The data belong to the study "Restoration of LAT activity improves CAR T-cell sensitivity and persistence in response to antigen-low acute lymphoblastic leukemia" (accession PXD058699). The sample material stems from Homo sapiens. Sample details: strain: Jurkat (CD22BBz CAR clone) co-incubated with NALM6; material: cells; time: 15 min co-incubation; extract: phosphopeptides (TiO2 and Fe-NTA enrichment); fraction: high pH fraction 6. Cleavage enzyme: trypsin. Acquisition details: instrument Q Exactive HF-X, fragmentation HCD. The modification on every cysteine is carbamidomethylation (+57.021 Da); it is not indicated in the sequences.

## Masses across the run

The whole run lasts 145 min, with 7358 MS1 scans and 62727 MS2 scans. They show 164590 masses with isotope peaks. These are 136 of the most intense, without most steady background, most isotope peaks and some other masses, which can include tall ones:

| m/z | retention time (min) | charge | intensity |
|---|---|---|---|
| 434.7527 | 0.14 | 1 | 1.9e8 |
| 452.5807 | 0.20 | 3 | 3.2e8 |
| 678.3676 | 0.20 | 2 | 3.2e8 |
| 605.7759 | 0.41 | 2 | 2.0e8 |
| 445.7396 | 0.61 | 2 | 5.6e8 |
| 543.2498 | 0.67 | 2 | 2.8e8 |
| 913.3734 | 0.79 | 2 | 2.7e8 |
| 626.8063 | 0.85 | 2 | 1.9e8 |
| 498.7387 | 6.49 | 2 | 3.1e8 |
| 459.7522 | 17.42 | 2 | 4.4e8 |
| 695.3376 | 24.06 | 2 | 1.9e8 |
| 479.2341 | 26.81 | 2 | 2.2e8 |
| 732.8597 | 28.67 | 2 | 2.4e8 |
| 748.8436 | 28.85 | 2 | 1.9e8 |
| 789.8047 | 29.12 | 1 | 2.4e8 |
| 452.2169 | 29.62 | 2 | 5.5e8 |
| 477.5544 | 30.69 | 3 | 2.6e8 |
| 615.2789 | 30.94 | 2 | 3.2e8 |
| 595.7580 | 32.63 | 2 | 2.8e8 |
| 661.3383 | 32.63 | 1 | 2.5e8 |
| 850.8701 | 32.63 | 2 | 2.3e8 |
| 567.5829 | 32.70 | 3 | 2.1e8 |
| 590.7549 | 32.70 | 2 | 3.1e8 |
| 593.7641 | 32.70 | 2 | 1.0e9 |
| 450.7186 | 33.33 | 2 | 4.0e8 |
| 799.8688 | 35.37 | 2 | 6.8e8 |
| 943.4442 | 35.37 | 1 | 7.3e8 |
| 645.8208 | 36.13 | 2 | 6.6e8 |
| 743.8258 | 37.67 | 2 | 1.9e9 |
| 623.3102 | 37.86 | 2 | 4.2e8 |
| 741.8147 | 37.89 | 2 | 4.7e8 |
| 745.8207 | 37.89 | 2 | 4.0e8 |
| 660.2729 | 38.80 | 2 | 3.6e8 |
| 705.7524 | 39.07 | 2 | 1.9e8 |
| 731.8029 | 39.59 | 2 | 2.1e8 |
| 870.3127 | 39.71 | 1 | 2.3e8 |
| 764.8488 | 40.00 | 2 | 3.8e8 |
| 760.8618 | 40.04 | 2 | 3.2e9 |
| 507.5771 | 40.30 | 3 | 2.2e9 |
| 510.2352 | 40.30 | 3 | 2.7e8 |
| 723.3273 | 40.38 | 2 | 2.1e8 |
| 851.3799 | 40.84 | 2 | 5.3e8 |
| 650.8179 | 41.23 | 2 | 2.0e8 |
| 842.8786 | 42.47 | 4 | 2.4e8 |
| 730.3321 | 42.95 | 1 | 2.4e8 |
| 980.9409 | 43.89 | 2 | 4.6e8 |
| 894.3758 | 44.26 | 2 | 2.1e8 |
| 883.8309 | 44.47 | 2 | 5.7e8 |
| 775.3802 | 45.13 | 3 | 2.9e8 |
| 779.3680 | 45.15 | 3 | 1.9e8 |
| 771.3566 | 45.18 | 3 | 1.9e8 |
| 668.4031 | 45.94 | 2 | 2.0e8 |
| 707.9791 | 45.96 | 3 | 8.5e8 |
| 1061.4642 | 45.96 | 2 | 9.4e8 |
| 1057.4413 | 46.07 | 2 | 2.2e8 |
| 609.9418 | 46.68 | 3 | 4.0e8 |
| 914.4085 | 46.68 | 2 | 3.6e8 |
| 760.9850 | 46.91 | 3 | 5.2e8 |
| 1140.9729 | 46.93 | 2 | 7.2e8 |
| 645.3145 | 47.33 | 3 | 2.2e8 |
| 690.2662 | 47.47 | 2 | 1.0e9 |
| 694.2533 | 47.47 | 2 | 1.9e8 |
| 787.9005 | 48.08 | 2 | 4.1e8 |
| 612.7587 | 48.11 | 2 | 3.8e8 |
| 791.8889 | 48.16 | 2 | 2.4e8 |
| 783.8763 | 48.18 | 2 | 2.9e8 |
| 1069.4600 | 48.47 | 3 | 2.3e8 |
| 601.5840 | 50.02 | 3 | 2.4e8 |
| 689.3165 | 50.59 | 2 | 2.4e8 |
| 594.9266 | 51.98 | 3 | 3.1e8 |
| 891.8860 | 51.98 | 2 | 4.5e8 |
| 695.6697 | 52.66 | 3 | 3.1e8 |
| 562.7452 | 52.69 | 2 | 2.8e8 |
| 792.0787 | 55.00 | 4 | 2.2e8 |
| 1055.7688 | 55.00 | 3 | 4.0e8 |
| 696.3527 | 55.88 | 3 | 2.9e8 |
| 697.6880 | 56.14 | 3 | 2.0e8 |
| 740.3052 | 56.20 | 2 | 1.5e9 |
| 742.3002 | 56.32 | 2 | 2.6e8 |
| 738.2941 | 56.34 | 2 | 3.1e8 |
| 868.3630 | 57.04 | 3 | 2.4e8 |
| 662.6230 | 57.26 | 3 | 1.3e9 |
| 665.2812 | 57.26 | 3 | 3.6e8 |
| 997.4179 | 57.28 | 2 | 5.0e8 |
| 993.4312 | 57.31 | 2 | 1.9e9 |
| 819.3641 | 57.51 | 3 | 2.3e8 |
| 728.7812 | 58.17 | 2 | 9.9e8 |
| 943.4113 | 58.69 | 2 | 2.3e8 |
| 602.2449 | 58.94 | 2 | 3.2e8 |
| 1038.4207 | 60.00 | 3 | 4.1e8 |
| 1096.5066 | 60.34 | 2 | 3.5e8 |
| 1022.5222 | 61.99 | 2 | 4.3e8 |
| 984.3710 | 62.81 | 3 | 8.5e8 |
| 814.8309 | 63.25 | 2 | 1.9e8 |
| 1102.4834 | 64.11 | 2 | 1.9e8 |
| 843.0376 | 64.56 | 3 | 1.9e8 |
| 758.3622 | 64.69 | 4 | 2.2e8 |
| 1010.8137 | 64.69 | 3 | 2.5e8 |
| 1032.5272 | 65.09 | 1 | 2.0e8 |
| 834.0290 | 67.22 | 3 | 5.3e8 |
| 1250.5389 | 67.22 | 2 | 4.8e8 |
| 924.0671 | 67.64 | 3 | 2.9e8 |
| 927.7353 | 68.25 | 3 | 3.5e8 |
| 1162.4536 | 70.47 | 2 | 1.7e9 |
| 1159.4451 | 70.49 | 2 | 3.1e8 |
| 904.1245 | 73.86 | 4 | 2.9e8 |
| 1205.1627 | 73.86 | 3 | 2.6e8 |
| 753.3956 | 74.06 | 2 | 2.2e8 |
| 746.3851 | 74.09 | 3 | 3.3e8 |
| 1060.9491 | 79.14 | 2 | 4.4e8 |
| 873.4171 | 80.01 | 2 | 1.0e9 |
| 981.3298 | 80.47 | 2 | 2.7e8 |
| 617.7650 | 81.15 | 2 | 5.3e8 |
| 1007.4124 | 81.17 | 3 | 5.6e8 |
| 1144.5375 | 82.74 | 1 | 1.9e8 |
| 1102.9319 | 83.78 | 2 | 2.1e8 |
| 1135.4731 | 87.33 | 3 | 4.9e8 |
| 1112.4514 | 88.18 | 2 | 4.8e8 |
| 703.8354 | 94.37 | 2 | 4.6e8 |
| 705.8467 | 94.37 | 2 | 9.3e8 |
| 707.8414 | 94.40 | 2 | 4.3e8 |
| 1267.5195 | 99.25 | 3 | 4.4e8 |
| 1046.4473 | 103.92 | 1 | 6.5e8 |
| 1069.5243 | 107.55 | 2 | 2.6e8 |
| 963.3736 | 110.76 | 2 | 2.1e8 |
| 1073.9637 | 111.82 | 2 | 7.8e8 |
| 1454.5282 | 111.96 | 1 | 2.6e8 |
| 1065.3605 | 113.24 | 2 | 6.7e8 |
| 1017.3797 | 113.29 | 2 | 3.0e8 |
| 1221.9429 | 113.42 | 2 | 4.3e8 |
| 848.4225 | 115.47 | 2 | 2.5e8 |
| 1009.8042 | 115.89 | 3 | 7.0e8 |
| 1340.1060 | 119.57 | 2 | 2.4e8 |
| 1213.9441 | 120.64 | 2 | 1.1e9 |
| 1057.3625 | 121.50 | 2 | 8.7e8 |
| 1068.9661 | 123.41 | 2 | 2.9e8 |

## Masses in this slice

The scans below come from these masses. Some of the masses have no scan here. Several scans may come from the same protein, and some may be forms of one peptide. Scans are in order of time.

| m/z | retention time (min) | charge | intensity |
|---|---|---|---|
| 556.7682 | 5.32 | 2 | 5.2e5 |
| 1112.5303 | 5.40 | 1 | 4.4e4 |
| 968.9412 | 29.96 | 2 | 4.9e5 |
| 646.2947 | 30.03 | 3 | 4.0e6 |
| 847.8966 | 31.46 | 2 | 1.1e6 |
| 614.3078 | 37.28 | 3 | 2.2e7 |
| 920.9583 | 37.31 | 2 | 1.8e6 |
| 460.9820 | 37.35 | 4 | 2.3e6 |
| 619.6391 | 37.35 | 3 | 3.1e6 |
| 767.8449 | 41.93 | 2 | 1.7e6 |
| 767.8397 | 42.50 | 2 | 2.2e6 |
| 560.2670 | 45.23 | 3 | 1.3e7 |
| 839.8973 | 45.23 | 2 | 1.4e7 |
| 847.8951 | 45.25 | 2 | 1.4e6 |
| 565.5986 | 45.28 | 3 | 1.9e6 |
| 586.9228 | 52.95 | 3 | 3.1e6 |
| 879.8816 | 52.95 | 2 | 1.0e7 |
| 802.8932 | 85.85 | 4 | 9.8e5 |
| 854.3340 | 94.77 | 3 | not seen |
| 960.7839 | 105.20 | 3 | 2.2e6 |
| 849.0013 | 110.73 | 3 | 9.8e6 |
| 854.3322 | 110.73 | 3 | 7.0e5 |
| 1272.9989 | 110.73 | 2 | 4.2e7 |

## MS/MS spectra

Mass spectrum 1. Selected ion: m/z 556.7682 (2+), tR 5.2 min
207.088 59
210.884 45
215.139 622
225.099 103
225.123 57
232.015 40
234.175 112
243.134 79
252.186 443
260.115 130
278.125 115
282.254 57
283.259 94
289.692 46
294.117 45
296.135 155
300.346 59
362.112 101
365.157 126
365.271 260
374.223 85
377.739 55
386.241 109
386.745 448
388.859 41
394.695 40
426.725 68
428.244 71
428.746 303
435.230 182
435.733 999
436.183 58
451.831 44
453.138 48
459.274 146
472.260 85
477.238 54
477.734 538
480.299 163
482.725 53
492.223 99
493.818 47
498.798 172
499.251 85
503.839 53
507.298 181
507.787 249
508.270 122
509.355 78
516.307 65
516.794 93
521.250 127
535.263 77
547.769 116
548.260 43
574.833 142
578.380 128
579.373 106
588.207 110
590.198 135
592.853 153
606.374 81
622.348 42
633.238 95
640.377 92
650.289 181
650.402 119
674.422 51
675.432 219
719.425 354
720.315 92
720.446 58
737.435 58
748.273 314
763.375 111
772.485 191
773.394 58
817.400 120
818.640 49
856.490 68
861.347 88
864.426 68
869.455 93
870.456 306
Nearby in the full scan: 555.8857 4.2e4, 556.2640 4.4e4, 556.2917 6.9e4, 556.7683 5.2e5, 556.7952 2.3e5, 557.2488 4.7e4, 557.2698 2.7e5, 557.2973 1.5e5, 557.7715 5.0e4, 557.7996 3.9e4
Proposed sequence: ASHS(+79.97)AVDITK(+4.03) (99%)
Source protein: Gephyrin (GPHN, Q9NQX3)
Assignments:
mz,ion
234.175,y2-H2O
252.186,y2
278.125,b3-H2O
296.135,b3
365.157,b4-H3PO4
365.271,y3
428.746,y8-H3PO4^2
453.138,internal S(+79.97)AVD
472.260,y9-H3PO4^2
477.734,y8^2
480.299,y4
521.250,y9^2
535.263,b6-H3PO4
547.769,p-H2O^2
548.260,p-NH3^2
633.238,b6
650.289,b7-H3PO4
650.402,y6
719.425,y7-H3PO4
748.273,b7
763.375,b8-H3PO4
817.400,y7
856.490,y8-H3PO4
861.347,b8
864.426,b9-H3PO4

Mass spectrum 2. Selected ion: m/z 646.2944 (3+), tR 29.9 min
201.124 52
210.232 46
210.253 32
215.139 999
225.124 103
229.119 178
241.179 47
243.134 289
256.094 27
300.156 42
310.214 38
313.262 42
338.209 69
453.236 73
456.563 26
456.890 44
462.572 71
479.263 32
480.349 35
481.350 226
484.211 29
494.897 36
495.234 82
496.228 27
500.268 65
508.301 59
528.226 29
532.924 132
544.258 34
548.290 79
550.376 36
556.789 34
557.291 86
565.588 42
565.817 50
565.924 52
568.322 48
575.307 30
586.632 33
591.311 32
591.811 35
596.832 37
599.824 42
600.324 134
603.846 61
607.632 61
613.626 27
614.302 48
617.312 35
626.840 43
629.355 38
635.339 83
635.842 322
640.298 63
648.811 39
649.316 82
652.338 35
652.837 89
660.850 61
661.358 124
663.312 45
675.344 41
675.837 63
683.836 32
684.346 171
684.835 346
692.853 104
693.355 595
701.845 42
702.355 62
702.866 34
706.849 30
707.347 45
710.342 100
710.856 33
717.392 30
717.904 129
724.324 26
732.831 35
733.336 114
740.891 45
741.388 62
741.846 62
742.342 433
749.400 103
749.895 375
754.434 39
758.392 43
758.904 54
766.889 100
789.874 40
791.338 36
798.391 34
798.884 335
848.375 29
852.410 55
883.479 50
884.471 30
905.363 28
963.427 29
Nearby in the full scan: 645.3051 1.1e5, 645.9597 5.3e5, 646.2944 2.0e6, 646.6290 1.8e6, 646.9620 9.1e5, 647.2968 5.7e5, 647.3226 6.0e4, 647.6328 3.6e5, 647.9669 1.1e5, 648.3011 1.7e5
Proposed sequence: EIIDAS(+79.97)DK(+4.03)EGM(+15.99)S(+79.97)PAK(+4.03)R(+6.02) (99%)
Source protein: Serine/threonine-protein kinase PRP4 homolog (PRP4K, Q13523)
Assignments:
mz,ion
201.124,internal ID-CO
215.139,a2
225.124,b2-H2O
229.119,internal ID
241.179,y4^2
243.134,b2
300.156,internal IDA
313.262,y2
338.209,b3-H2O
453.236,b4-H2O
481.350,y4
508.301,y9-H3PO4^2
548.290,y9-H2O^2
550.376,y5-H3PO4
557.291,y9^2
565.588,y14^3
565.817,y10-H3PO4^2
565.924,y14^3 iso1
640.298,p-H2O^3
649.316,y11-H3PO4^2
684.835,y12-H3PO4^2
742.342,y13-H3PO4^2
754.434,y7-H3PO4
791.338,y13^2
798.884,y14-H3PO4^2
852.410,y7
883.479,y8-H3PO4

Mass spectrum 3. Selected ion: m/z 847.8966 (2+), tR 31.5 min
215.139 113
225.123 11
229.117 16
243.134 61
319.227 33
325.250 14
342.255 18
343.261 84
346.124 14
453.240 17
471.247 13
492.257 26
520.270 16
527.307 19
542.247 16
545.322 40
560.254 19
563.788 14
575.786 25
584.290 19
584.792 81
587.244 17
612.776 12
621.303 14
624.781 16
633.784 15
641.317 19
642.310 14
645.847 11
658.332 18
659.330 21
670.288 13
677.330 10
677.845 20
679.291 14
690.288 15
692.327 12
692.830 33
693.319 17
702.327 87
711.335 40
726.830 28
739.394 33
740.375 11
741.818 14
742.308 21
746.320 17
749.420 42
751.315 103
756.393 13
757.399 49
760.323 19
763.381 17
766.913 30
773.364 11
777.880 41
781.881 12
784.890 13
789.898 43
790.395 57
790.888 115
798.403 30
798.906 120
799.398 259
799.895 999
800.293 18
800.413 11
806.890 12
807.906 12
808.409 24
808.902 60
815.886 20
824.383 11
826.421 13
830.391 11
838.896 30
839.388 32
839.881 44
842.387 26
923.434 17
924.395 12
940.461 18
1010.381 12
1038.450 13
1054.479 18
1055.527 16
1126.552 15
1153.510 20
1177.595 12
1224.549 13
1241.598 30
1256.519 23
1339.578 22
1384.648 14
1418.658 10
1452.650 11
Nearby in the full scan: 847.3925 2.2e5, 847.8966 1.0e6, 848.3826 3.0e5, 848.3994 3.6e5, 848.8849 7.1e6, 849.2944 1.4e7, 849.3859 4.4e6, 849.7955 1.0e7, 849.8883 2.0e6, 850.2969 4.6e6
Proposed sequence: EIIDASDK(+4.03)EGM(+15.99)S(+79.97)PAK(+4.03) (65%)
Source protein: Serine/threonine-protein kinase PRP4 homolog (PRP4K, Q13523), if the peptide is right
Assignments:
mz,ion
215.139,a2
225.123,b2-H2O
243.134,b2
319.227,y3
453.240,b4-H2O
471.247,b4
563.788,y11-H3PO4^2
612.776,y11^2
621.303,y12-H3PO4^2
670.288,y12^2
677.845,y13-H3PO4^2
690.288,y6
726.830,y13^2
798.906,p-H3PO4^2
838.896,p-H2O^2
839.388,p-NH3^2
1055.527,y10-H3PO4
1126.552,y11-H3PO4
1153.510,y10
1224.549,y11
1241.598,y12-H3PO4
1339.578,y12
1452.650,y13

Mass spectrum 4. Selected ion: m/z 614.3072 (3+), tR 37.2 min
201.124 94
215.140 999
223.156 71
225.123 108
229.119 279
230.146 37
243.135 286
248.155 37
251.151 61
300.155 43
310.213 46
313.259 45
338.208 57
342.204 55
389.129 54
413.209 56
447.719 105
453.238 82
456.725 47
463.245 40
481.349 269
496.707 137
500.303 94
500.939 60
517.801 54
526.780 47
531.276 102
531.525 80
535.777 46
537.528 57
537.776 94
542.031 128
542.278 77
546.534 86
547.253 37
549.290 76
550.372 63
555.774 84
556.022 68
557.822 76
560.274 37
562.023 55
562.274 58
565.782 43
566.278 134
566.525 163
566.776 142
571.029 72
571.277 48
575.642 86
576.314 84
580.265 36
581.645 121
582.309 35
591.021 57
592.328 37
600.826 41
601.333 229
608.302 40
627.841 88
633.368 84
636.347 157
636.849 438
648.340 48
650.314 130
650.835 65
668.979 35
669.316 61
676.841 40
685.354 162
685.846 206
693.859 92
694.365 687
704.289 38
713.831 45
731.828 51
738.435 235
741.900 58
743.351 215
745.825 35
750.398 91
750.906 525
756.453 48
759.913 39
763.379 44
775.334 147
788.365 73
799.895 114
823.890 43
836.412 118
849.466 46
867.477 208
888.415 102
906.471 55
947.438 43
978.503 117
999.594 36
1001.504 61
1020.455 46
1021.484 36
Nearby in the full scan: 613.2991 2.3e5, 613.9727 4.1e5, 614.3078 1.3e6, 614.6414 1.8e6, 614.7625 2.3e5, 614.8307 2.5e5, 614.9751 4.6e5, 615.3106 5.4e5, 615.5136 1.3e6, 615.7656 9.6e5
Compared with scan 2, the neutral mass is about 95.96 Da lighter. Recurring here: scan 2's b2, y2 and y4. Shifted by that mass, divided by the ion's charge: scan 2's y13^2 to 743.351.
Proposed sequence: EIIDASDK(+4.03)EGMS(+79.97)PAK(+4.03)R(+6.02) (99%)
Source protein: Serine/threonine-protein kinase PRP4 homolog (PRP4K, Q13523)
Assignments:
mz,ion
201.124,internal ID-CO
215.140,a2
225.123,b2-H2O
229.119,internal ID
243.135,b2
248.155,internal DK(+4.03)
300.155,internal IDA
313.259,y2
338.208,b3-H2O
342.204,internal IID
389.129,internal DASD
453.238,b4-H2O
481.349,y4
500.303,y9-H3PO4^2
542.278,b5
549.290,y9^2
550.372,y5-H3PO4
557.822,y10-H3PO4^2
581.645,p-H3PO4^3
601.333,y11-H3PO4^2
608.302,p-H2O^3
636.849,y12-H3PO4^2
648.340,y5
650.314,y11^2
676.841,y12-H2O^2
685.846,y12^2
694.365,y13-H3PO4^2
738.435,y7-H3PO4
743.351,y13^2
750.906,y14-H3PO4^2
799.895,y14^2
836.412,y7
867.477,y8-H3PO4
947.438,y8-H2O
999.594,y9-H3PO4

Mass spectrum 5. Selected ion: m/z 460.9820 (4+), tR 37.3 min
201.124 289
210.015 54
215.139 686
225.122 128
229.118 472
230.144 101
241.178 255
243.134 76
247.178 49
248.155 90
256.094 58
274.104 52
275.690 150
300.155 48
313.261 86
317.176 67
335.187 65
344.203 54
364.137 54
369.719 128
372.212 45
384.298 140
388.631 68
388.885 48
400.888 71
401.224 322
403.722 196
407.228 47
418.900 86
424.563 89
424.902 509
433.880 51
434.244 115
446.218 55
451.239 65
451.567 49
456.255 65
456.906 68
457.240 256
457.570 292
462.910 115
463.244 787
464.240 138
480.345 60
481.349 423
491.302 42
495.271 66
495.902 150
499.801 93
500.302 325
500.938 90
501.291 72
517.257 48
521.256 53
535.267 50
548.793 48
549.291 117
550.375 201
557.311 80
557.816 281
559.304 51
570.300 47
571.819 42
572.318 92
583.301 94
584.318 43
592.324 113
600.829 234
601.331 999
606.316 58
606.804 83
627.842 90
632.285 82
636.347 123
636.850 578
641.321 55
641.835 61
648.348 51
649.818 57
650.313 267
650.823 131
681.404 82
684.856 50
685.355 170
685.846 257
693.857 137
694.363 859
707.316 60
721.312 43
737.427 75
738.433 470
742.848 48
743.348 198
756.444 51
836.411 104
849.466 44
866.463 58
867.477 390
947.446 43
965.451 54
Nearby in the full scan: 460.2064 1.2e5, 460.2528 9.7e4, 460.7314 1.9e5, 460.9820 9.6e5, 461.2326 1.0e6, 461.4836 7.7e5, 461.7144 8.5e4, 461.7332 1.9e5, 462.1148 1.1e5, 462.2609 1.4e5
Same neutral mass as scan 4, in a different charge state and at about the same time. Shared peaks include scan 4's y2, y4, y5, y7, y9^2, y11^2, y12^2 and y13^2.
Proposed sequence: EIIDASDK(+4.03)EGMS(+79.97)PAK(+4.03)R(+6.02) (99%)
Source protein: Serine/threonine-protein kinase PRP4 homolog (PRP4K, Q13523)
Assignments:
mz,ion
201.124,internal ID-CO
215.139,a2
225.122,b2-H2O
229.118,internal ID
241.178,y4^2
243.134,b2
248.155,internal DK(+4.03)
256.094,internal DAS-H2O
274.104,internal DAS
275.690,y5-H3PO4^2
300.155,internal IDA
313.261,y2
317.176,internal SDK(+4.03)-H2O
335.187,internal SDK(+4.03)
369.719,y7-H3PO4^2
384.298,y3
433.880,y11^3
434.244,y8-H3PO4^2
481.349,y4
495.902,y13^3
500.302,y9-H3PO4^2
549.291,y9^2
550.375,y5-H3PO4
557.816,y10-H3PO4^2
601.331,y11-H3PO4^2
606.804,y10^2
636.850,y12-H3PO4^2
641.321,y11-H2O^2
648.348,y5
650.313,y11^2
681.404,y6-H3PO4
685.846,y12^2
694.363,y13-H3PO4^2
738.433,y7-H3PO4
743.348,y13^2
836.411,y7
867.477,y8-H3PO4
947.446,y8-H2O
965.451,y8

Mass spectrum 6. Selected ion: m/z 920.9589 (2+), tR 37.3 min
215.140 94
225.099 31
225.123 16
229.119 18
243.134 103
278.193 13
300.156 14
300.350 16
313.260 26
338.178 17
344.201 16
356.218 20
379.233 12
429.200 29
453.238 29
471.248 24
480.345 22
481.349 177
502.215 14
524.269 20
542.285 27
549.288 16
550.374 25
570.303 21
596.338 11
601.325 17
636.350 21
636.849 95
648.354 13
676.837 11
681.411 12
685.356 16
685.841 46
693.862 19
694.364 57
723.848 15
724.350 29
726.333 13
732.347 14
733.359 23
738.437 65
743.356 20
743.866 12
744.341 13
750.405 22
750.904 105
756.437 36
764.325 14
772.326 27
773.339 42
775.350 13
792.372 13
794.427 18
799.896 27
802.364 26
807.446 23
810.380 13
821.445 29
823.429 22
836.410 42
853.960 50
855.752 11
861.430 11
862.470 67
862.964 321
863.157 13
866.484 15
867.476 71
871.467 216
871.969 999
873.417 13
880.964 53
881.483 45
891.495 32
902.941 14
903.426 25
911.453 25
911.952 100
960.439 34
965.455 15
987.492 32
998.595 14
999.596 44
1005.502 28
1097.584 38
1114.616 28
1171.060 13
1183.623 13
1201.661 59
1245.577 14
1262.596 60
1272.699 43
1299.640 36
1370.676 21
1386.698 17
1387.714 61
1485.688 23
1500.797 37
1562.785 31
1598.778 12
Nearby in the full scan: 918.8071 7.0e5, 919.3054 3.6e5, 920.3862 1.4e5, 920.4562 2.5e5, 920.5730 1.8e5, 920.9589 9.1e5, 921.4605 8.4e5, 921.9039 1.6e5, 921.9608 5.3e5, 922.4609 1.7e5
The same neutral mass as scan 4, in a different charge state and at about the same time. Recurring here: that scan's y2, y4, y5, y7, y9^2, y12^2, y13^2 and y14^2.
Proposed sequence: EIIDASDK(+4.03)EGMS(+79.97)PAK(+4.03)R(+6.02) (99%)
Source protein: Serine/threonine-protein kinase PRP4 homolog (PRP4K, Q13523)
Assignments:
mz,ion
215.140,a2
225.123,b2-H2O
229.119,internal ID
243.134,b2
300.156,internal IDA
313.260,y2
356.218,b3
453.238,b4-H2O
471.248,b4
481.349,y4
524.269,b5-H2O
542.285,b5
549.288,y9^2
550.374,y5-H3PO4
601.325,y11-H3PO4^2
636.849,y12-H3PO4^2
648.354,y5
676.837,y12-H2O^2
681.411,y6-H3PO4
685.841,y12^2
694.364,y13-H3PO4^2
726.333,b7-H2O
738.437,y7-H3PO4
743.356,y13^2
744.341,b7
750.904,y14-H3PO4^2
799.896,y14^2
807.446,y15-H3PO4^2
836.410,y7
867.476,y8-H3PO4
871.969,p-H3PO4^2
911.952,p-H2O^2
965.455,y8
987.492,b9-H2O
999.596,y9-H3PO4
1005.502,b9
1097.584,y9
1114.616,y10-H3PO4
1201.661,y11-H3PO4
1262.596,b12-H3PO4
1272.699,y12-H3PO4
1299.640,y11
1370.676,y12
1387.714,y13-H3PO4
1485.688,y13
1500.797,y14-H3PO4
1562.785,b15-H3PO4
1598.778,y14

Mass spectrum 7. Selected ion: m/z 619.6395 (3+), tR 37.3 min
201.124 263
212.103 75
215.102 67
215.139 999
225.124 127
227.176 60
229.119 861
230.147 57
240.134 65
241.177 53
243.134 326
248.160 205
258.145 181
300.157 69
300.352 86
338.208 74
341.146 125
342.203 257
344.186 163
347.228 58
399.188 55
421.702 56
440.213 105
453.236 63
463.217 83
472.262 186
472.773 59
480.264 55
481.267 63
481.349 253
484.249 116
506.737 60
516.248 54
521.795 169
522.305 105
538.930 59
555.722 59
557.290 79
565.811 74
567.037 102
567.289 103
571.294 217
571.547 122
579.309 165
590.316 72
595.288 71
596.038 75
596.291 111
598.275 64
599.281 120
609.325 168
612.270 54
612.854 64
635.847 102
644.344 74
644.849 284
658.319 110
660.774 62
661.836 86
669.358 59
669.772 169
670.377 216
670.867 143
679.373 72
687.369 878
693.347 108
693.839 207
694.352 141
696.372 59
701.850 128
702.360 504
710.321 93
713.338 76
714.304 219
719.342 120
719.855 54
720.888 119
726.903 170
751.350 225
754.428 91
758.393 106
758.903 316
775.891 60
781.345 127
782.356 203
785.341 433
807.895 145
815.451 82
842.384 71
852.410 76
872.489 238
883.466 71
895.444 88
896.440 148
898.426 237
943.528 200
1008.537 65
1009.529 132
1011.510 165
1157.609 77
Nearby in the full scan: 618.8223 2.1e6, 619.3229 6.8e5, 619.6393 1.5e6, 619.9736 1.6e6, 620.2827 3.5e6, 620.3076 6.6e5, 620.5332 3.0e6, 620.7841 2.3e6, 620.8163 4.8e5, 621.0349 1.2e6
Against scan 2, this peptide measures about 79.96 Da lighter. The peaks in common include scan 2's b2, y4, y4^2, y7 and y9^2. Moved by the same mass, divided by the ion's charge: scan 2's y13^2 to 751.350, y14^3 to 538.930.
Proposed sequence: EIIDASDK(+4.03)EGM(+15.99)S(+79.97)PAK(+4.03)R(+6.02) (99%)
Source protein: Serine/threonine-protein kinase PRP4 homolog (PRP4K, Q13523)
Assignments:
mz,ion
215.139,a2
225.124,b2-H2O
241.177,y4^2
243.134,b2
300.157,internal IDA
338.208,b3-H2O
342.203,internal IID
453.236,b4-H2O
481.349,y4
538.930,y14^3
557.290,y9^2
565.811,y10-H3PO4^2
609.325,y11-H3PO4^2
644.849,y12-H3PO4^2
658.319,y11^2
661.836,y12-CH4SO^2
693.839,y12^2
702.360,y13-H3PO4^2
751.350,y13^2
754.428,y7-H3PO4
758.903,y14-H3PO4^2
775.891,y14-CH4SO^2
807.895,y14^2
815.451,y15-H3PO4^2
852.410,y7
883.466,y8-H3PO4

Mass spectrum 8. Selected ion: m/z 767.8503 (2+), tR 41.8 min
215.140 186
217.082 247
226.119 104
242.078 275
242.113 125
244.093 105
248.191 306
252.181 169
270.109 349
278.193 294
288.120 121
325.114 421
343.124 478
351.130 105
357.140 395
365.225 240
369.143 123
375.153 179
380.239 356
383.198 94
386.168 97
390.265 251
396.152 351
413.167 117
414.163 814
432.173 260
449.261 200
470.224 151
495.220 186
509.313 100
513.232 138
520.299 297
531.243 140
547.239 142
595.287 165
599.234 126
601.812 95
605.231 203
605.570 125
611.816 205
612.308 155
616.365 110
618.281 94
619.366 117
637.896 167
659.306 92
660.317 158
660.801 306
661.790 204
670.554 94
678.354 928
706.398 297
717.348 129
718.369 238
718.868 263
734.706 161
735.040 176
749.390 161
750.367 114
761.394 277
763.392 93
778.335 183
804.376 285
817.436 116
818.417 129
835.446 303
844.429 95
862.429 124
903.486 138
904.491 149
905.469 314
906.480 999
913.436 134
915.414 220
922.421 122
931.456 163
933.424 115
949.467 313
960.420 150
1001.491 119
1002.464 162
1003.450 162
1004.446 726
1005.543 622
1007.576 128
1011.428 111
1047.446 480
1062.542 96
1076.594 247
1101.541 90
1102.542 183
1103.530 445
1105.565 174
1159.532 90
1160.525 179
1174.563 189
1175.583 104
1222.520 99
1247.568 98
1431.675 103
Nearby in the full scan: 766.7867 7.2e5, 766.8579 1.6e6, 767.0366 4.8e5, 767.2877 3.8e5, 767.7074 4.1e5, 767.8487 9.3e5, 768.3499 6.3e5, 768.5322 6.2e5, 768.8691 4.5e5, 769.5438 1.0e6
Proposed sequence: DTASLSTT(+79.97)PSESPR(+6.02) (85%); else DTASLST(+79.97)TPSESPR(+6.02) (5%)
Localization is not certain.
Source protein: Gephyrin (GPHN, Q9NQX3)
Assignments for the leading candidate:
mz,ion
217.082,b2
270.109,b3-H2O
278.193,y2
288.120,b3
357.140,b4-H2O
365.225,y3
375.153,b4
470.224,b5-H2O
678.354,y6
761.394,y7-H3PO4
862.429,y8-H3PO4
949.467,y9-H3PO4
960.420,y8
1047.446,y9
1160.525,y10
1247.568,y11

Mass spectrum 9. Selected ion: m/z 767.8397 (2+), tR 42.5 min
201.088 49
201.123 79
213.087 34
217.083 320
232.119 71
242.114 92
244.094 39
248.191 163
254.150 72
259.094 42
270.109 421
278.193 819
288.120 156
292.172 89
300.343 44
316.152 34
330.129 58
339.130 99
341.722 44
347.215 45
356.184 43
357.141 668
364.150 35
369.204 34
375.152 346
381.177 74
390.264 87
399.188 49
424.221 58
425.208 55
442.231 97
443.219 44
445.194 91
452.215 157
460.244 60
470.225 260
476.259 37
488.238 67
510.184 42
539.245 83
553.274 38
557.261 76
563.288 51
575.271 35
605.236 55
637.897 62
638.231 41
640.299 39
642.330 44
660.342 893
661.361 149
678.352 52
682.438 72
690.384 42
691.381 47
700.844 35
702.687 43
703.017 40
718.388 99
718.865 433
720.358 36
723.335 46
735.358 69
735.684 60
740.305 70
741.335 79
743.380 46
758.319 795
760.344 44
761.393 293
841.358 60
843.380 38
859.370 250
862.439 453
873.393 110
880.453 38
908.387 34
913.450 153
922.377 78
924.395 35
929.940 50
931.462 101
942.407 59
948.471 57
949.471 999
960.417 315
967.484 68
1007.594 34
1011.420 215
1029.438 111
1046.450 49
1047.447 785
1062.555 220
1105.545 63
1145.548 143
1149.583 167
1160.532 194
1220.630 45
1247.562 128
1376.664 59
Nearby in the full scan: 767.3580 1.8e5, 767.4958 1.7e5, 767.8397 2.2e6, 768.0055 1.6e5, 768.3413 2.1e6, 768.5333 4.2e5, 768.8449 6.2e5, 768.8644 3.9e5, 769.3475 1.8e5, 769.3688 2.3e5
Same precursor as scan 8. A modification may sit on another residue here, which would move the fragments between the two sites. Recurring here: scan 8's b2, b3, b4, y2, y8, y9, y10 and y11.
Proposed sequence: DTASLSTTPSES(+79.97)PR(+6.02) (99%)
Source protein: Gephyrin (GPHN, Q9NQX3)
Assignments:
mz,ion
201.123,internal SL
217.083,b2
270.109,b3-H2O
278.193,y2
288.120,b3
347.215,y3-H3PO4
357.141,b4-H2O
375.152,b4
445.194,y3
460.244,a5
470.225,b5-H2O
476.259,y4-H3PO4
488.238,b5
557.261,b6-H2O
563.288,y5-H3PO4
575.271,b6
660.342,y6-H3PO4
740.305,y6-H2O
758.319,y6
761.393,y7-H3PO4
841.358,y7-H2O
859.370,y7
862.439,y8-H3PO4
942.407,y8-H2O
949.471,y9-H3PO4
960.417,y8
1029.438,y9-H2O
1047.447,y9
1062.555,y10-H3PO4
1149.583,y11-H3PO4
1160.532,y10
1220.630,y12-H3PO4
1247.562,y11

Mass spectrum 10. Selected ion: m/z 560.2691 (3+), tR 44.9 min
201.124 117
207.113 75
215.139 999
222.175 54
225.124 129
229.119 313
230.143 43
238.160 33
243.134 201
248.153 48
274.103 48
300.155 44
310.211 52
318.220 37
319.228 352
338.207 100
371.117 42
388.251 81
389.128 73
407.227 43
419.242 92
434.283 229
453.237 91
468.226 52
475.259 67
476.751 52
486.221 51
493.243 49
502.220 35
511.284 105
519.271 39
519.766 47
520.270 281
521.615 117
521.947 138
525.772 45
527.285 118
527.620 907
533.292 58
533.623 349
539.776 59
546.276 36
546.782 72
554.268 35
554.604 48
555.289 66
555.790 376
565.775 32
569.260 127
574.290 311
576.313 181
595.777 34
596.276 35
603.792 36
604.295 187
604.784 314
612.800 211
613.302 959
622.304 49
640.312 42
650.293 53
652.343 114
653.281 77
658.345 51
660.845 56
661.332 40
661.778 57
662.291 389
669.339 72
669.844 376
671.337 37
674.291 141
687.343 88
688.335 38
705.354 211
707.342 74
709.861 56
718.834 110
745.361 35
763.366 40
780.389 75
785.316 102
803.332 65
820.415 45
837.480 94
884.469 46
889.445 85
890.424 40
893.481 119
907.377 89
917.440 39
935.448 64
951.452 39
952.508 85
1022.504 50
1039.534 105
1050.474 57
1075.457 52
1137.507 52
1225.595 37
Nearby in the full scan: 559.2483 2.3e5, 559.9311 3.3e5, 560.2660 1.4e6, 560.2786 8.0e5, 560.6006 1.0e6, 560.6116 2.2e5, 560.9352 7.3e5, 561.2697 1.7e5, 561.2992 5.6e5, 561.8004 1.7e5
Compared with scan 5, this peptide measures about 162.11 Da lighter. Recurring here: scan 5's b2. Moved by the same mass, divided by the ion's charge: that scan's y4 to 319.228 (y3 here), y7 to 674.291 (y6 here), y8 to 803.332 (y7 here), y9^2 to 468.226 (y8^2 here), y11^2 to 569.260 (y10^2 here).
Proposed sequence: EIIDASDK(+4.03)EGMS(+79.97)PAK(+4.03) (99%)
Source protein: Serine/threonine-protein kinase PRP4 homolog (PRP4K, Q13523)
Assignments:
mz,ion
201.124,internal ID-CO
215.139,a2
222.175,y2
225.124,b2-H2O
229.119,internal ID
243.134,b2
248.153,internal DK(+4.03)
274.103,internal DAS
300.155,internal IDA
319.228,y3
338.207,b3-H2O
388.251,y4-H3PO4
389.128,internal DASD
419.242,y8-H3PO4^2
453.237,b4-H2O
468.226,y8^2
476.751,y9-H3PO4^2
486.221,y4
520.270,y10-H3PO4^2
554.268,p-H2O^3
554.604,p-H2O^3 iso1
555.790,y11-H3PO4^2
569.260,y10^2
576.313,y6-H3PO4
595.777,y11-H2O^2
596.276,y11-H2O^2 iso1
604.784,y11^2
613.302,y12-H3PO4^2
653.281,y12-H2O^2
662.291,y12^2
669.844,y13-H3PO4^2
674.291,y6
705.354,y7-H3PO4
718.834,y13^2
785.316,y7-H2O
803.332,y7
837.480,y8-H3PO4
917.440,y8-H2O
935.448,y8
952.508,y9-H3PO4
1039.534,y10-H3PO4
1050.474,y9
1137.507,y10
1225.595,y12-H3PO4

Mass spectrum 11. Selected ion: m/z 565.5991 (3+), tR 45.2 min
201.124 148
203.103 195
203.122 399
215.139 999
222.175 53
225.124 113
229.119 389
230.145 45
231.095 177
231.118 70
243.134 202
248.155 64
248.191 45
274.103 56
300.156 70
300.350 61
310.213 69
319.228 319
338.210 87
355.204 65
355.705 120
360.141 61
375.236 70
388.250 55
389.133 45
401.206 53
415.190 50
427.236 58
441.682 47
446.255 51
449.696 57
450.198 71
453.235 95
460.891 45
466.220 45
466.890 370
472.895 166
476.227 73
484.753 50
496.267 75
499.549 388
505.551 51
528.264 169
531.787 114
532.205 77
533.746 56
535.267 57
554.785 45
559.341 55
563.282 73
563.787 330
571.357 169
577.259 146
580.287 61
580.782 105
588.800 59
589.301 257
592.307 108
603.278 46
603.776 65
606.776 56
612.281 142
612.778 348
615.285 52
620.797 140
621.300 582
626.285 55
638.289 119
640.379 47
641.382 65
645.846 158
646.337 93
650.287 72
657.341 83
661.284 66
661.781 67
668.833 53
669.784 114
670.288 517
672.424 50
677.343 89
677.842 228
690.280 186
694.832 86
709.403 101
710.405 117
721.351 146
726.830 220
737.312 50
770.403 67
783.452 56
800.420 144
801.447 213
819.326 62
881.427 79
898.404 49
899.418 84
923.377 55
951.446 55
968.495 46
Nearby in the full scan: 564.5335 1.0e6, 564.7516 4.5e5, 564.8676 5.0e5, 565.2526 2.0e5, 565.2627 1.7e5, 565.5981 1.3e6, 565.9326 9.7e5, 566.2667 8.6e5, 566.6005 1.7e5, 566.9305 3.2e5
Relative to scan 10, this peptide measures about 15.99 Da heavier. Shared peaks include that scan's b2, y2 and y3. Shifted by that mass, divided by the ion's charge: scan 10's y6 to 690.280, y7 to 819.326, y8 to 951.446, y8^2 to 476.227, y10^2 to 577.259.
Proposed sequence: EIIDASDK(+4.03)EGM(+15.99)S(+79.97)PAK(+4.03) (99%)
Source protein: Serine/threonine-protein kinase PRP4 homolog (PRP4K, Q13523)
Assignments:
mz,ion
201.124,internal ID-CO
215.139,a2
222.175,y2
225.124,b2-H2O
229.119,internal ID
243.134,b2
248.155,internal DK(+4.03)
274.103,internal DAS
300.156,internal IDA
319.228,y3
338.210,b3-H2O
388.250,y4-H3PO4
389.133,internal DASD
427.236,y8-H3PO4^2
453.235,b4-H2O
476.227,y8^2
484.753,y9-H3PO4^2
528.264,y10-H3PO4^2
563.787,y11-H3PO4^2
577.259,y10^2
592.307,y6-H3PO4
603.776,y11-H2O^2
612.778,y11^2
621.300,y12-H3PO4^2
626.285,y6-CH4SO
638.289,y12-CH4SO^2
661.284,y12-H2O^2
661.781,y12-NH3^2
670.288,y12^2
677.842,y13-H3PO4^2
690.280,y6
694.832,y13-CH4SO^2
721.351,y7-H3PO4
726.830,y13^2
737.312,b13^2
819.326,y7
951.446,y8
968.495,y9-H3PO4

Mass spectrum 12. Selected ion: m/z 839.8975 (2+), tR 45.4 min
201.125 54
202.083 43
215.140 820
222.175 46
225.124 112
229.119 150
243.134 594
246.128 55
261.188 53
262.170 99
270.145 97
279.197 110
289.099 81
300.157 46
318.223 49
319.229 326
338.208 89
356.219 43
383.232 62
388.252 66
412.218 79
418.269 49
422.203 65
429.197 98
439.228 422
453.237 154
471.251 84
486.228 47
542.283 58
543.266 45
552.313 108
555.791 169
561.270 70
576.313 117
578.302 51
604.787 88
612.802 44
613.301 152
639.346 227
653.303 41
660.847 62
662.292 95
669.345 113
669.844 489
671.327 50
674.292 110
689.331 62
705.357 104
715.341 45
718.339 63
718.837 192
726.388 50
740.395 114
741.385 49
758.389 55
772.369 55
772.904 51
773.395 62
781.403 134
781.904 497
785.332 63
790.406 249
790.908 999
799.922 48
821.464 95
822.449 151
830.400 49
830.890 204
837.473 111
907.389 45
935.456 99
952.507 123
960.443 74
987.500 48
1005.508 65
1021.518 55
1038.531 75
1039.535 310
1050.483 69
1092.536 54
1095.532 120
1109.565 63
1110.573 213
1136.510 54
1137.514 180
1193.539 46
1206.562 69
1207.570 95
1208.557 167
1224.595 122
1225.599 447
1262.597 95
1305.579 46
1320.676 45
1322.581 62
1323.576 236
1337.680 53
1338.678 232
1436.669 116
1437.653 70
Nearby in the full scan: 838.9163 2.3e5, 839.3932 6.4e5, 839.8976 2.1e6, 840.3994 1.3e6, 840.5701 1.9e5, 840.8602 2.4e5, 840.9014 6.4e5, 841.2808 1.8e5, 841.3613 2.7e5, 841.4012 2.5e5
The same neutral mass as scan 10, in a different charge state and at about the same time. Shared peaks include scan 10's y4, y6, y8, y9, y10, y11^2, y12^2 and y13^2.
Proposed sequence: EIIDASDK(+4.03)EGMS(+79.97)PAK(+4.03) (99%)
Source protein: Serine/threonine-protein kinase PRP4 homolog (PRP4K, Q13523)
Assignments:
mz,ion
201.125,internal ID-CO
215.140,a2
222.175,y2
225.124,b2-H2O
229.119,internal ID
243.134,b2
262.170,internal K(+4.03)E
300.157,internal IDA
319.229,y3
338.208,b3-H2O
356.219,b3
388.252,y4-H3PO4
453.237,b4-H2O
471.251,b4
486.228,y4
542.283,b5
555.791,y11-H3PO4^2
576.313,y6-H3PO4
604.787,y11^2
613.301,y12-H3PO4^2
662.292,y12^2
669.844,y13-H3PO4^2
674.292,y6
705.357,y7-H3PO4
718.837,y13^2
726.388,y14-H3PO4^2
785.332,y7-H2O
790.908,p-H3PO4^2
830.890,p-H2O^2
837.473,y8-H3PO4
935.456,y8
952.507,y9-H3PO4
987.500,b9-H2O
1005.508,b9
1039.535,y10-H3PO4
1050.483,y9
1110.573,y11-H3PO4
1137.514,y10
1208.557,y11
1225.599,y12-H3PO4
1262.597,b12-H3PO4
1305.579,y12-H2O
1323.576,y12
1338.678,y13-H3PO4
1436.669,y13

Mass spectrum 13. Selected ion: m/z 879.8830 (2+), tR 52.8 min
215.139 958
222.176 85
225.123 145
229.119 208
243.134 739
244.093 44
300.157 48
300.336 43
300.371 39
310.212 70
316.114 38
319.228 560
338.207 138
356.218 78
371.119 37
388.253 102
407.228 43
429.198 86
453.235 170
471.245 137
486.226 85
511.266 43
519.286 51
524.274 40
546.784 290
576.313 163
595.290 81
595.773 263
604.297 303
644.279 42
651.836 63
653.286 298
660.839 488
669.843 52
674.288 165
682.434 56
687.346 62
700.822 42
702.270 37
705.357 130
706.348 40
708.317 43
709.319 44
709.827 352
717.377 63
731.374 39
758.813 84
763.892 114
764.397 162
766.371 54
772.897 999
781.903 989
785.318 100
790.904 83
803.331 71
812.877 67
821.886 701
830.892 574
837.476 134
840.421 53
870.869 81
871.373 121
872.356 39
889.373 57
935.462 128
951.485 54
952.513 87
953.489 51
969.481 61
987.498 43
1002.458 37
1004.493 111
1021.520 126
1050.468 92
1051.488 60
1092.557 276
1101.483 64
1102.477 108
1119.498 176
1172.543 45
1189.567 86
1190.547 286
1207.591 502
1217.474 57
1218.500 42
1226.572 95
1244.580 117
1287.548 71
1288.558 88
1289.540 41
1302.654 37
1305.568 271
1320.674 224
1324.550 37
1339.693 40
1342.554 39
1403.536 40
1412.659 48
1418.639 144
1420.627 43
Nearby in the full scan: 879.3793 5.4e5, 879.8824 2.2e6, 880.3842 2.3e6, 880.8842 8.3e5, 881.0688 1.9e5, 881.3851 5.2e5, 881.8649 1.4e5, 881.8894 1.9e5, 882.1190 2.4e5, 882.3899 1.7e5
Against scan 10, the neutral mass is about 79.97 Da heavier. Shared peaks include scan 10's b2, y2, y3, y4, y6, y7, y8 and y9. Shifted by that mass, divided by the ion's charge: scan 10's y10 to 1217.474, y12^2 to 702.270, y13^2 to 758.813.
Proposed sequence: EIIDAS(+79.97)DK(+4.03)EGMS(+79.97)PAK(+4.03) (99%)
Source protein: Serine/threonine-protein kinase PRP4 homolog (PRP4K, Q13523)
Assignments:
mz,ion
215.139,a2
222.176,y2
225.123,b2-H2O
229.119,internal ID
243.134,b2
300.157,internal IDA
319.228,y3
338.207,b3-H2O
356.218,b3
388.253,y4-H3PO4
453.235,b4-H2O
471.245,b4
486.226,y4
519.286,y5-H3PO4
524.274,b5-H2O
576.313,y6-H3PO4
595.773,y11-H3PO4^2
653.286,y12-H3PO4^2
674.288,y6
702.270,y12^2
705.357,y7-H3PO4
709.827,y13-H3PO4^2
758.813,y13^2
766.371,y14-H3PO4^2
785.318,y7-H2O
803.331,y7
830.892,p-H3PO4^2
837.476,y8-H3PO4
870.869,p-H2O^2
871.373,p-NH3^2
935.462,y8
952.513,y9-H3PO4
987.498,b9-H3PO4
1050.468,y9
1119.498,y10-H3PO4
1190.547,y11-H3PO4
1217.474,y10
1305.568,y12-H3PO4
1342.554,b12-H3PO4
1403.536,y12
1418.639,y13-H3PO4

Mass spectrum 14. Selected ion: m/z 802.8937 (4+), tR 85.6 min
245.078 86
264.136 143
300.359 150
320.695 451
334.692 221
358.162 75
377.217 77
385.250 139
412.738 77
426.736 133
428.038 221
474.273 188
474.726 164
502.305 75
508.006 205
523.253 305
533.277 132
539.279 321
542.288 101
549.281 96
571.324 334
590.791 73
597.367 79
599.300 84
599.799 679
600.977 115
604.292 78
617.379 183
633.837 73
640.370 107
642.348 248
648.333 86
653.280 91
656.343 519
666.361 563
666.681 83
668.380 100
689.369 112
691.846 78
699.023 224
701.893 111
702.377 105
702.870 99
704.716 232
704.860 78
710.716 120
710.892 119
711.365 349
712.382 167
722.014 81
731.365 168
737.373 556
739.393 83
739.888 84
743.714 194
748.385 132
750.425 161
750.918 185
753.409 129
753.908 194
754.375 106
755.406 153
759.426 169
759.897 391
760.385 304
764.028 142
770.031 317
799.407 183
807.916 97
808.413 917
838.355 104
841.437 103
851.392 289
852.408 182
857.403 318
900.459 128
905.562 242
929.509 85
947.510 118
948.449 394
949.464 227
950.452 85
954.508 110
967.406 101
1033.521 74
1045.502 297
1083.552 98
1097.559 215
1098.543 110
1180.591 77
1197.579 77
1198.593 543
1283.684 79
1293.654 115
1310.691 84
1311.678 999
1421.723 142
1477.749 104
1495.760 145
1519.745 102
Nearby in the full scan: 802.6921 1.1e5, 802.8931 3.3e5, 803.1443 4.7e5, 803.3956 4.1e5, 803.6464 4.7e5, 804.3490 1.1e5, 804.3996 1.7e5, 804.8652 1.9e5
Proposed sequence: VK(+4.03)EVHDELEDLPSPPPPLS(+79.97)PPPTTS(+79.97)PHK(+4.03) (85%); else VK(+4.03)EVHDELEDLPSPPPPLS(+79.97)PPPTT(+79.97)SPHK(+4.03) (10%); else VK(+4.03)EVHDELEDLPSPPPPLS(+79.97)PPPT(+79.97)TSPHK(+4.03) (5%)
Localization is not certain.
Source protein: Gephyrin (GPHN, Q9NQX3)
Assignments for the leading candidate:
mz,ion
245.078,internal DE
358.162,internal DEL
377.217,y7-H3PO4^2
385.250,y3
474.273,y9-H3PO4^2
474.726,y8^2
502.305,internal PPPPL
523.253,y9^2
533.277,b9-H2O^2
542.288,b9^2
590.791,b10-H2O^2
597.367,b5
599.799,b10^2
656.343,b11^2
666.361,b18^3
704.860,b12^2
711.365,y13-H3PO4^2
712.382,b6
722.014,b19^3
748.385,b13^2
753.409,y7-H3PO4
754.375,b20^3
759.897,y14-H3PO4^2
808.413,y15-H3PO4^2
841.437,b7
851.392,y7
857.403,y15^2
900.459,y17-H3PO4^2
948.449,y8
954.508,b8
1045.502,y9
1083.552,b9
1180.591,b10-H2O
1198.593,b10
1283.684,a11
1293.654,b11-H2O
1311.678,b11
1421.723,y13-H3PO4
1477.749,b13-H2O
1495.760,b13

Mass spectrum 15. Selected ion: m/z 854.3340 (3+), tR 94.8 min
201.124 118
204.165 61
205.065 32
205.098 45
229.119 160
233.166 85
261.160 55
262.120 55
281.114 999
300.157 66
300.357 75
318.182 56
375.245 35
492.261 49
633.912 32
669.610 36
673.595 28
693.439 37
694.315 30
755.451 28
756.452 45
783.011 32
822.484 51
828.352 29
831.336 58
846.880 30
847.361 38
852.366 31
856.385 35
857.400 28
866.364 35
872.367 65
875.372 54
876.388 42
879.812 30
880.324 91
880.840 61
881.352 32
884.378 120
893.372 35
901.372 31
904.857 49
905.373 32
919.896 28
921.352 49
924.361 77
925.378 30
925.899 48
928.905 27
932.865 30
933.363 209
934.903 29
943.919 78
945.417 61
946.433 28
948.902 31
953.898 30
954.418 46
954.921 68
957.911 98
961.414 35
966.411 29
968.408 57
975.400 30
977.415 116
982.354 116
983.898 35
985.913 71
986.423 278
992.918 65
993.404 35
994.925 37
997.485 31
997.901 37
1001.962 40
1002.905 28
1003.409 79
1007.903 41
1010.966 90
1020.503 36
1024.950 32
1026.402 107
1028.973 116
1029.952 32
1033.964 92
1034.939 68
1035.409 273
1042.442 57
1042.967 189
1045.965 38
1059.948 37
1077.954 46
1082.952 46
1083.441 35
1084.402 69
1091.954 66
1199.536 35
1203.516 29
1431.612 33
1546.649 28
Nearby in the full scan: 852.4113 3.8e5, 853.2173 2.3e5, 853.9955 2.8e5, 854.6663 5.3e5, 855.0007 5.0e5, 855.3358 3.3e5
Proposed sequence: VEAK(+4.03)K(+4.03)EES(+79.97)EES(+79.97)DDDM(+15.99)GFGLFD (99%)
Source protein: Large ribosomal subunit protein P1 (RPLP1, P05386)
Assignments:
mz,ion
201.124,a2
229.119,b2
262.120,internal GFG
281.114,y2
300.157,b3
318.182,internal FGL
693.439,b6
822.484,b7
831.336,b14-H3PO4^2
880.324,b14^2
904.857,b15-H3PO4^2
933.363,b16-H3PO4^2
968.408,y9-CH4SO
982.354,b16^2
1035.409,b18-H3PO4^2
1084.402,b18^2
1091.954,b19-H3PO4^2
1431.612,b12-H3PO4
1546.649,b13-H3PO4

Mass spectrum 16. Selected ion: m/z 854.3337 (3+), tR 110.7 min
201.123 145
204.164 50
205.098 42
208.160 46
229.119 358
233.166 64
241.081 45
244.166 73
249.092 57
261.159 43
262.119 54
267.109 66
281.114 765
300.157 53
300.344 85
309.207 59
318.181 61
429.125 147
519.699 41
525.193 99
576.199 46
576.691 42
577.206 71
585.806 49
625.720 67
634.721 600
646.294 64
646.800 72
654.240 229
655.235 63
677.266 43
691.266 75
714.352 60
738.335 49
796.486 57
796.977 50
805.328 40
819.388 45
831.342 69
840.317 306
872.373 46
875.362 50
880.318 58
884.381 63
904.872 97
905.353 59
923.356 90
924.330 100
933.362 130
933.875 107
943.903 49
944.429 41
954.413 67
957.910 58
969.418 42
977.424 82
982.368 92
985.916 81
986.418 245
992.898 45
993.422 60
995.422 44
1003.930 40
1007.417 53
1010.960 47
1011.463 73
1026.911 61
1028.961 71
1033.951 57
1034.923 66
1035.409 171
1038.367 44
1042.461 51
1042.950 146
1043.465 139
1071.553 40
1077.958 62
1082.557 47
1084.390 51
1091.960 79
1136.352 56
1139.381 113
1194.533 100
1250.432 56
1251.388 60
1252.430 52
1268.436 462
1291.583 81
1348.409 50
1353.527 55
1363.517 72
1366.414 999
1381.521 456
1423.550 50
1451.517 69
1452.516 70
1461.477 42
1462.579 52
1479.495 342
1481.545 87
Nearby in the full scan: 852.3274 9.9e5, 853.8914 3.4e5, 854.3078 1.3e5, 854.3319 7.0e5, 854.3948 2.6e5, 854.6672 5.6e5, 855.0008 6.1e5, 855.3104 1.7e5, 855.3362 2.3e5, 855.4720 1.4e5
Same precursor as scan 15, but 16 min later. Recurring here: that scan's b2, b3, b14^2, b16^2, b18^2 and y2.
Proposed sequence: VEAK(+4.03)K(+4.03)EES(+79.97)EES(+79.97)DDDM(+15.99)GFGLFD (90%)
Source protein: Large ribosomal subunit protein P1 (RPLP1, P05386)
Assignments:
mz,ion
201.123,a2
229.119,b2
281.114,y2
300.157,b3
831.342,b14-H3PO4^2
880.318,b14^2
904.872,b15-H3PO4^2
933.362,b16-H3PO4^2
982.368,b16^2
1035.409,b18-H3PO4^2
1084.390,b18^2
1091.960,b19-H3PO4^2
1250.432,y11-CH4SO

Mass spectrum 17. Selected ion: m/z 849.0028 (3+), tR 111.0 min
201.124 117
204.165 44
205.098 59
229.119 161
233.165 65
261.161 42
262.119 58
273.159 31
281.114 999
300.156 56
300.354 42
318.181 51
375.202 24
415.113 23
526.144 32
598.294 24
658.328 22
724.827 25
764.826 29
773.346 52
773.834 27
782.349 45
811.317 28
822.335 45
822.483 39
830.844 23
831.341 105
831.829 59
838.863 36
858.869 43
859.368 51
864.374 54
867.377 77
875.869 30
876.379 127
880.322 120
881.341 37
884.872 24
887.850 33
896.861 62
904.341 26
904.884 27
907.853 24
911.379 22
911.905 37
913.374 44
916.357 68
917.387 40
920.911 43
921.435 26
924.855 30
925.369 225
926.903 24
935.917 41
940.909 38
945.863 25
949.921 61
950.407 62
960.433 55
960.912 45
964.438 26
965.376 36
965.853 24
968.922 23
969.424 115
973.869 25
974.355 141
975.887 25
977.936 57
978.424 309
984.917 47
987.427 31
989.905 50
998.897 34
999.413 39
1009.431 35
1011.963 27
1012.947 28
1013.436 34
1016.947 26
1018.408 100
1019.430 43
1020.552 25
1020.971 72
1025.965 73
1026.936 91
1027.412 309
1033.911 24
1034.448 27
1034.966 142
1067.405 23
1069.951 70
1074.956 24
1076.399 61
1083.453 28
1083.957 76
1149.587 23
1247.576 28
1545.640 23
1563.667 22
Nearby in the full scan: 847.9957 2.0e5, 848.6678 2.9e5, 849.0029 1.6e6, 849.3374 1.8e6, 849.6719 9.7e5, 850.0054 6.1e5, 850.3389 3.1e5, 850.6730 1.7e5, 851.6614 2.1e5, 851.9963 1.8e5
Compared with scan 16, this peptide measures about 15.99 Da lighter. The peaks in common include scan 16's b2, b3, b14^2 and y2. Shifted by that mass, divided by the ion's charge: scan 16's b16^2 to 974.355, b18^2 to 1076.399.
Proposed sequence: VEAK(+4.03)K(+4.03)EES(+79.97)EES(+79.97)DDDMGFGLFD (99%)
Source protein: Large ribosomal subunit protein P1 (RPLP1, P05386)
Assignments:
mz,ion
201.124,a2
204.165,internal AK(+4.03)
205.098,internal GF
229.119,b2
233.165,internal LF-CO
261.161,internal LF
262.119,internal GFG
281.114,y2
300.156,b3
318.181,internal FGL
375.202,internal GFGL
598.294,y5
773.834,b13-H3PO4^2
822.483,b7
831.341,b14-H3PO4^2
880.322,b14^2
896.861,b15-H3PO4^2
925.369,b16-H3PO4^2
945.863,b15^2
965.853,b16-NH3^2
974.355,b16^2
998.897,b17-H3PO4^2
1020.552,b9-H3PO4
1027.412,b18-H3PO4^2
1067.405,b18-H2O^2
1076.399,b18^2
1083.957,b19-H3PO4^2
1149.587,b10-H3PO4
1247.576,b10

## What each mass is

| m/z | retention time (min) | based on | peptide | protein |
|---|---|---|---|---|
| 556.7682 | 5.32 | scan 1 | ASHS(+79.97)AVDITK(+4.03) | GPHN |
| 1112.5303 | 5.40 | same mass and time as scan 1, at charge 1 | ASHS(+79.97)AVDITK(+4.03) | GPHN |
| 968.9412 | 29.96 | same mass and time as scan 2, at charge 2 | EIIDAS(+79.97)DK(+4.03)EGM(+15.99)S(+79.97)PAK(+4.03)R(+6.02) | PRP4K |
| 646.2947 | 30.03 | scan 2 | EIIDAS(+79.97)DK(+4.03)EGM(+15.99)S(+79.97)PAK(+4.03)R(+6.02) | PRP4K |
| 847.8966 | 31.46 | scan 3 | EIIDASDK(+4.03)EGM(+15.99)S(+79.97)PAK(+4.03) (uncertain) | PRP4K, if the peptide is right |
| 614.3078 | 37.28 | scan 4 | EIIDASDK(+4.03)EGMS(+79.97)PAK(+4.03)R(+6.02) | PRP4K |
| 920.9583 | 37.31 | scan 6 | EIIDASDK(+4.03)EGMS(+79.97)PAK(+4.03)R(+6.02) | PRP4K |
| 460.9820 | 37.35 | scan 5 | EIIDASDK(+4.03)EGMS(+79.97)PAK(+4.03)R(+6.02) | PRP4K |
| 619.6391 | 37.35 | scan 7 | EIIDASDK(+4.03)EGM(+15.99)S(+79.97)PAK(+4.03)R(+6.02) | PRP4K |
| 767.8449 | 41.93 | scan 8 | DTASLSTT(+79.97)PSESPR(+6.02) (site uncertain) | GPHN |
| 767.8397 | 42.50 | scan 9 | DTASLSTTPSES(+79.97)PR(+6.02) | GPHN |
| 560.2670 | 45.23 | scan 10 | EIIDASDK(+4.03)EGMS(+79.97)PAK(+4.03) | PRP4K |
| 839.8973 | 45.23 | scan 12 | EIIDASDK(+4.03)EGMS(+79.97)PAK(+4.03) | PRP4K |
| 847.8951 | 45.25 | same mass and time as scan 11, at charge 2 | EIIDASDK(+4.03)EGM(+15.99)S(+79.97)PAK(+4.03) | PRP4K |
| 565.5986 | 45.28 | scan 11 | EIIDASDK(+4.03)EGM(+15.99)S(+79.97)PAK(+4.03) | PRP4K |
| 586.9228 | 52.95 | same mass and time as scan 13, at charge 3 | EIIDAS(+79.97)DK(+4.03)EGMS(+79.97)PAK(+4.03) | PRP4K |
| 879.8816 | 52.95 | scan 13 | EIIDAS(+79.97)DK(+4.03)EGMS(+79.97)PAK(+4.03) | PRP4K |
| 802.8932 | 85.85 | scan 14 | VK(+4.03)EVHDELEDLPSPPPPLS(+79.97)PPPTTS(+79.97)PHK(+4.03) (site uncertain) | GPHN |
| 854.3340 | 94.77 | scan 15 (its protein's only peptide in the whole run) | VEAK(+4.03)K(+4.03)EES(+79.97)EES(+79.97)DDDM(+15.99)GFGLFD | RPLP1 (rests on one peptide) |
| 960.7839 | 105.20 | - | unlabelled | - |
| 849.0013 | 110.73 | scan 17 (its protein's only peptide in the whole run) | VEAK(+4.03)K(+4.03)EES(+79.97)EES(+79.97)DDDMGFGLFD | RPLP1 (rests on one peptide) |
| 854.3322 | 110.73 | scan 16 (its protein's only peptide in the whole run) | VEAK(+4.03)K(+4.03)EES(+79.97)EES(+79.97)DDDM(+15.99)GFGLFD | RPLP1 (rests on one peptide) |
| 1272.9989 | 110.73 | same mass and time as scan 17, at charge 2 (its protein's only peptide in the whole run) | VEAK(+4.03)K(+4.03)EES(+79.97)EES(+79.97)DDDMGFGLFD | RPLP1 (rests on one peptide) |

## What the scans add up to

- Scans 1, 8, 9 and 14: 3 peptides of Gephyrin (GPHN, Q9NQX3). These scans cover residues 176-203, 259-272 and 302-311 of its 736 residues.
- Scans 2, 4, 5, 6, 7, 10, 11, 12 and 13: 2 peptides of Serine/threonine-protein kinase PRP4 homolog (PRP4K, Q13523). These scans cover residues 82-97 of its 1007 residues. Scan 3 may belong here too.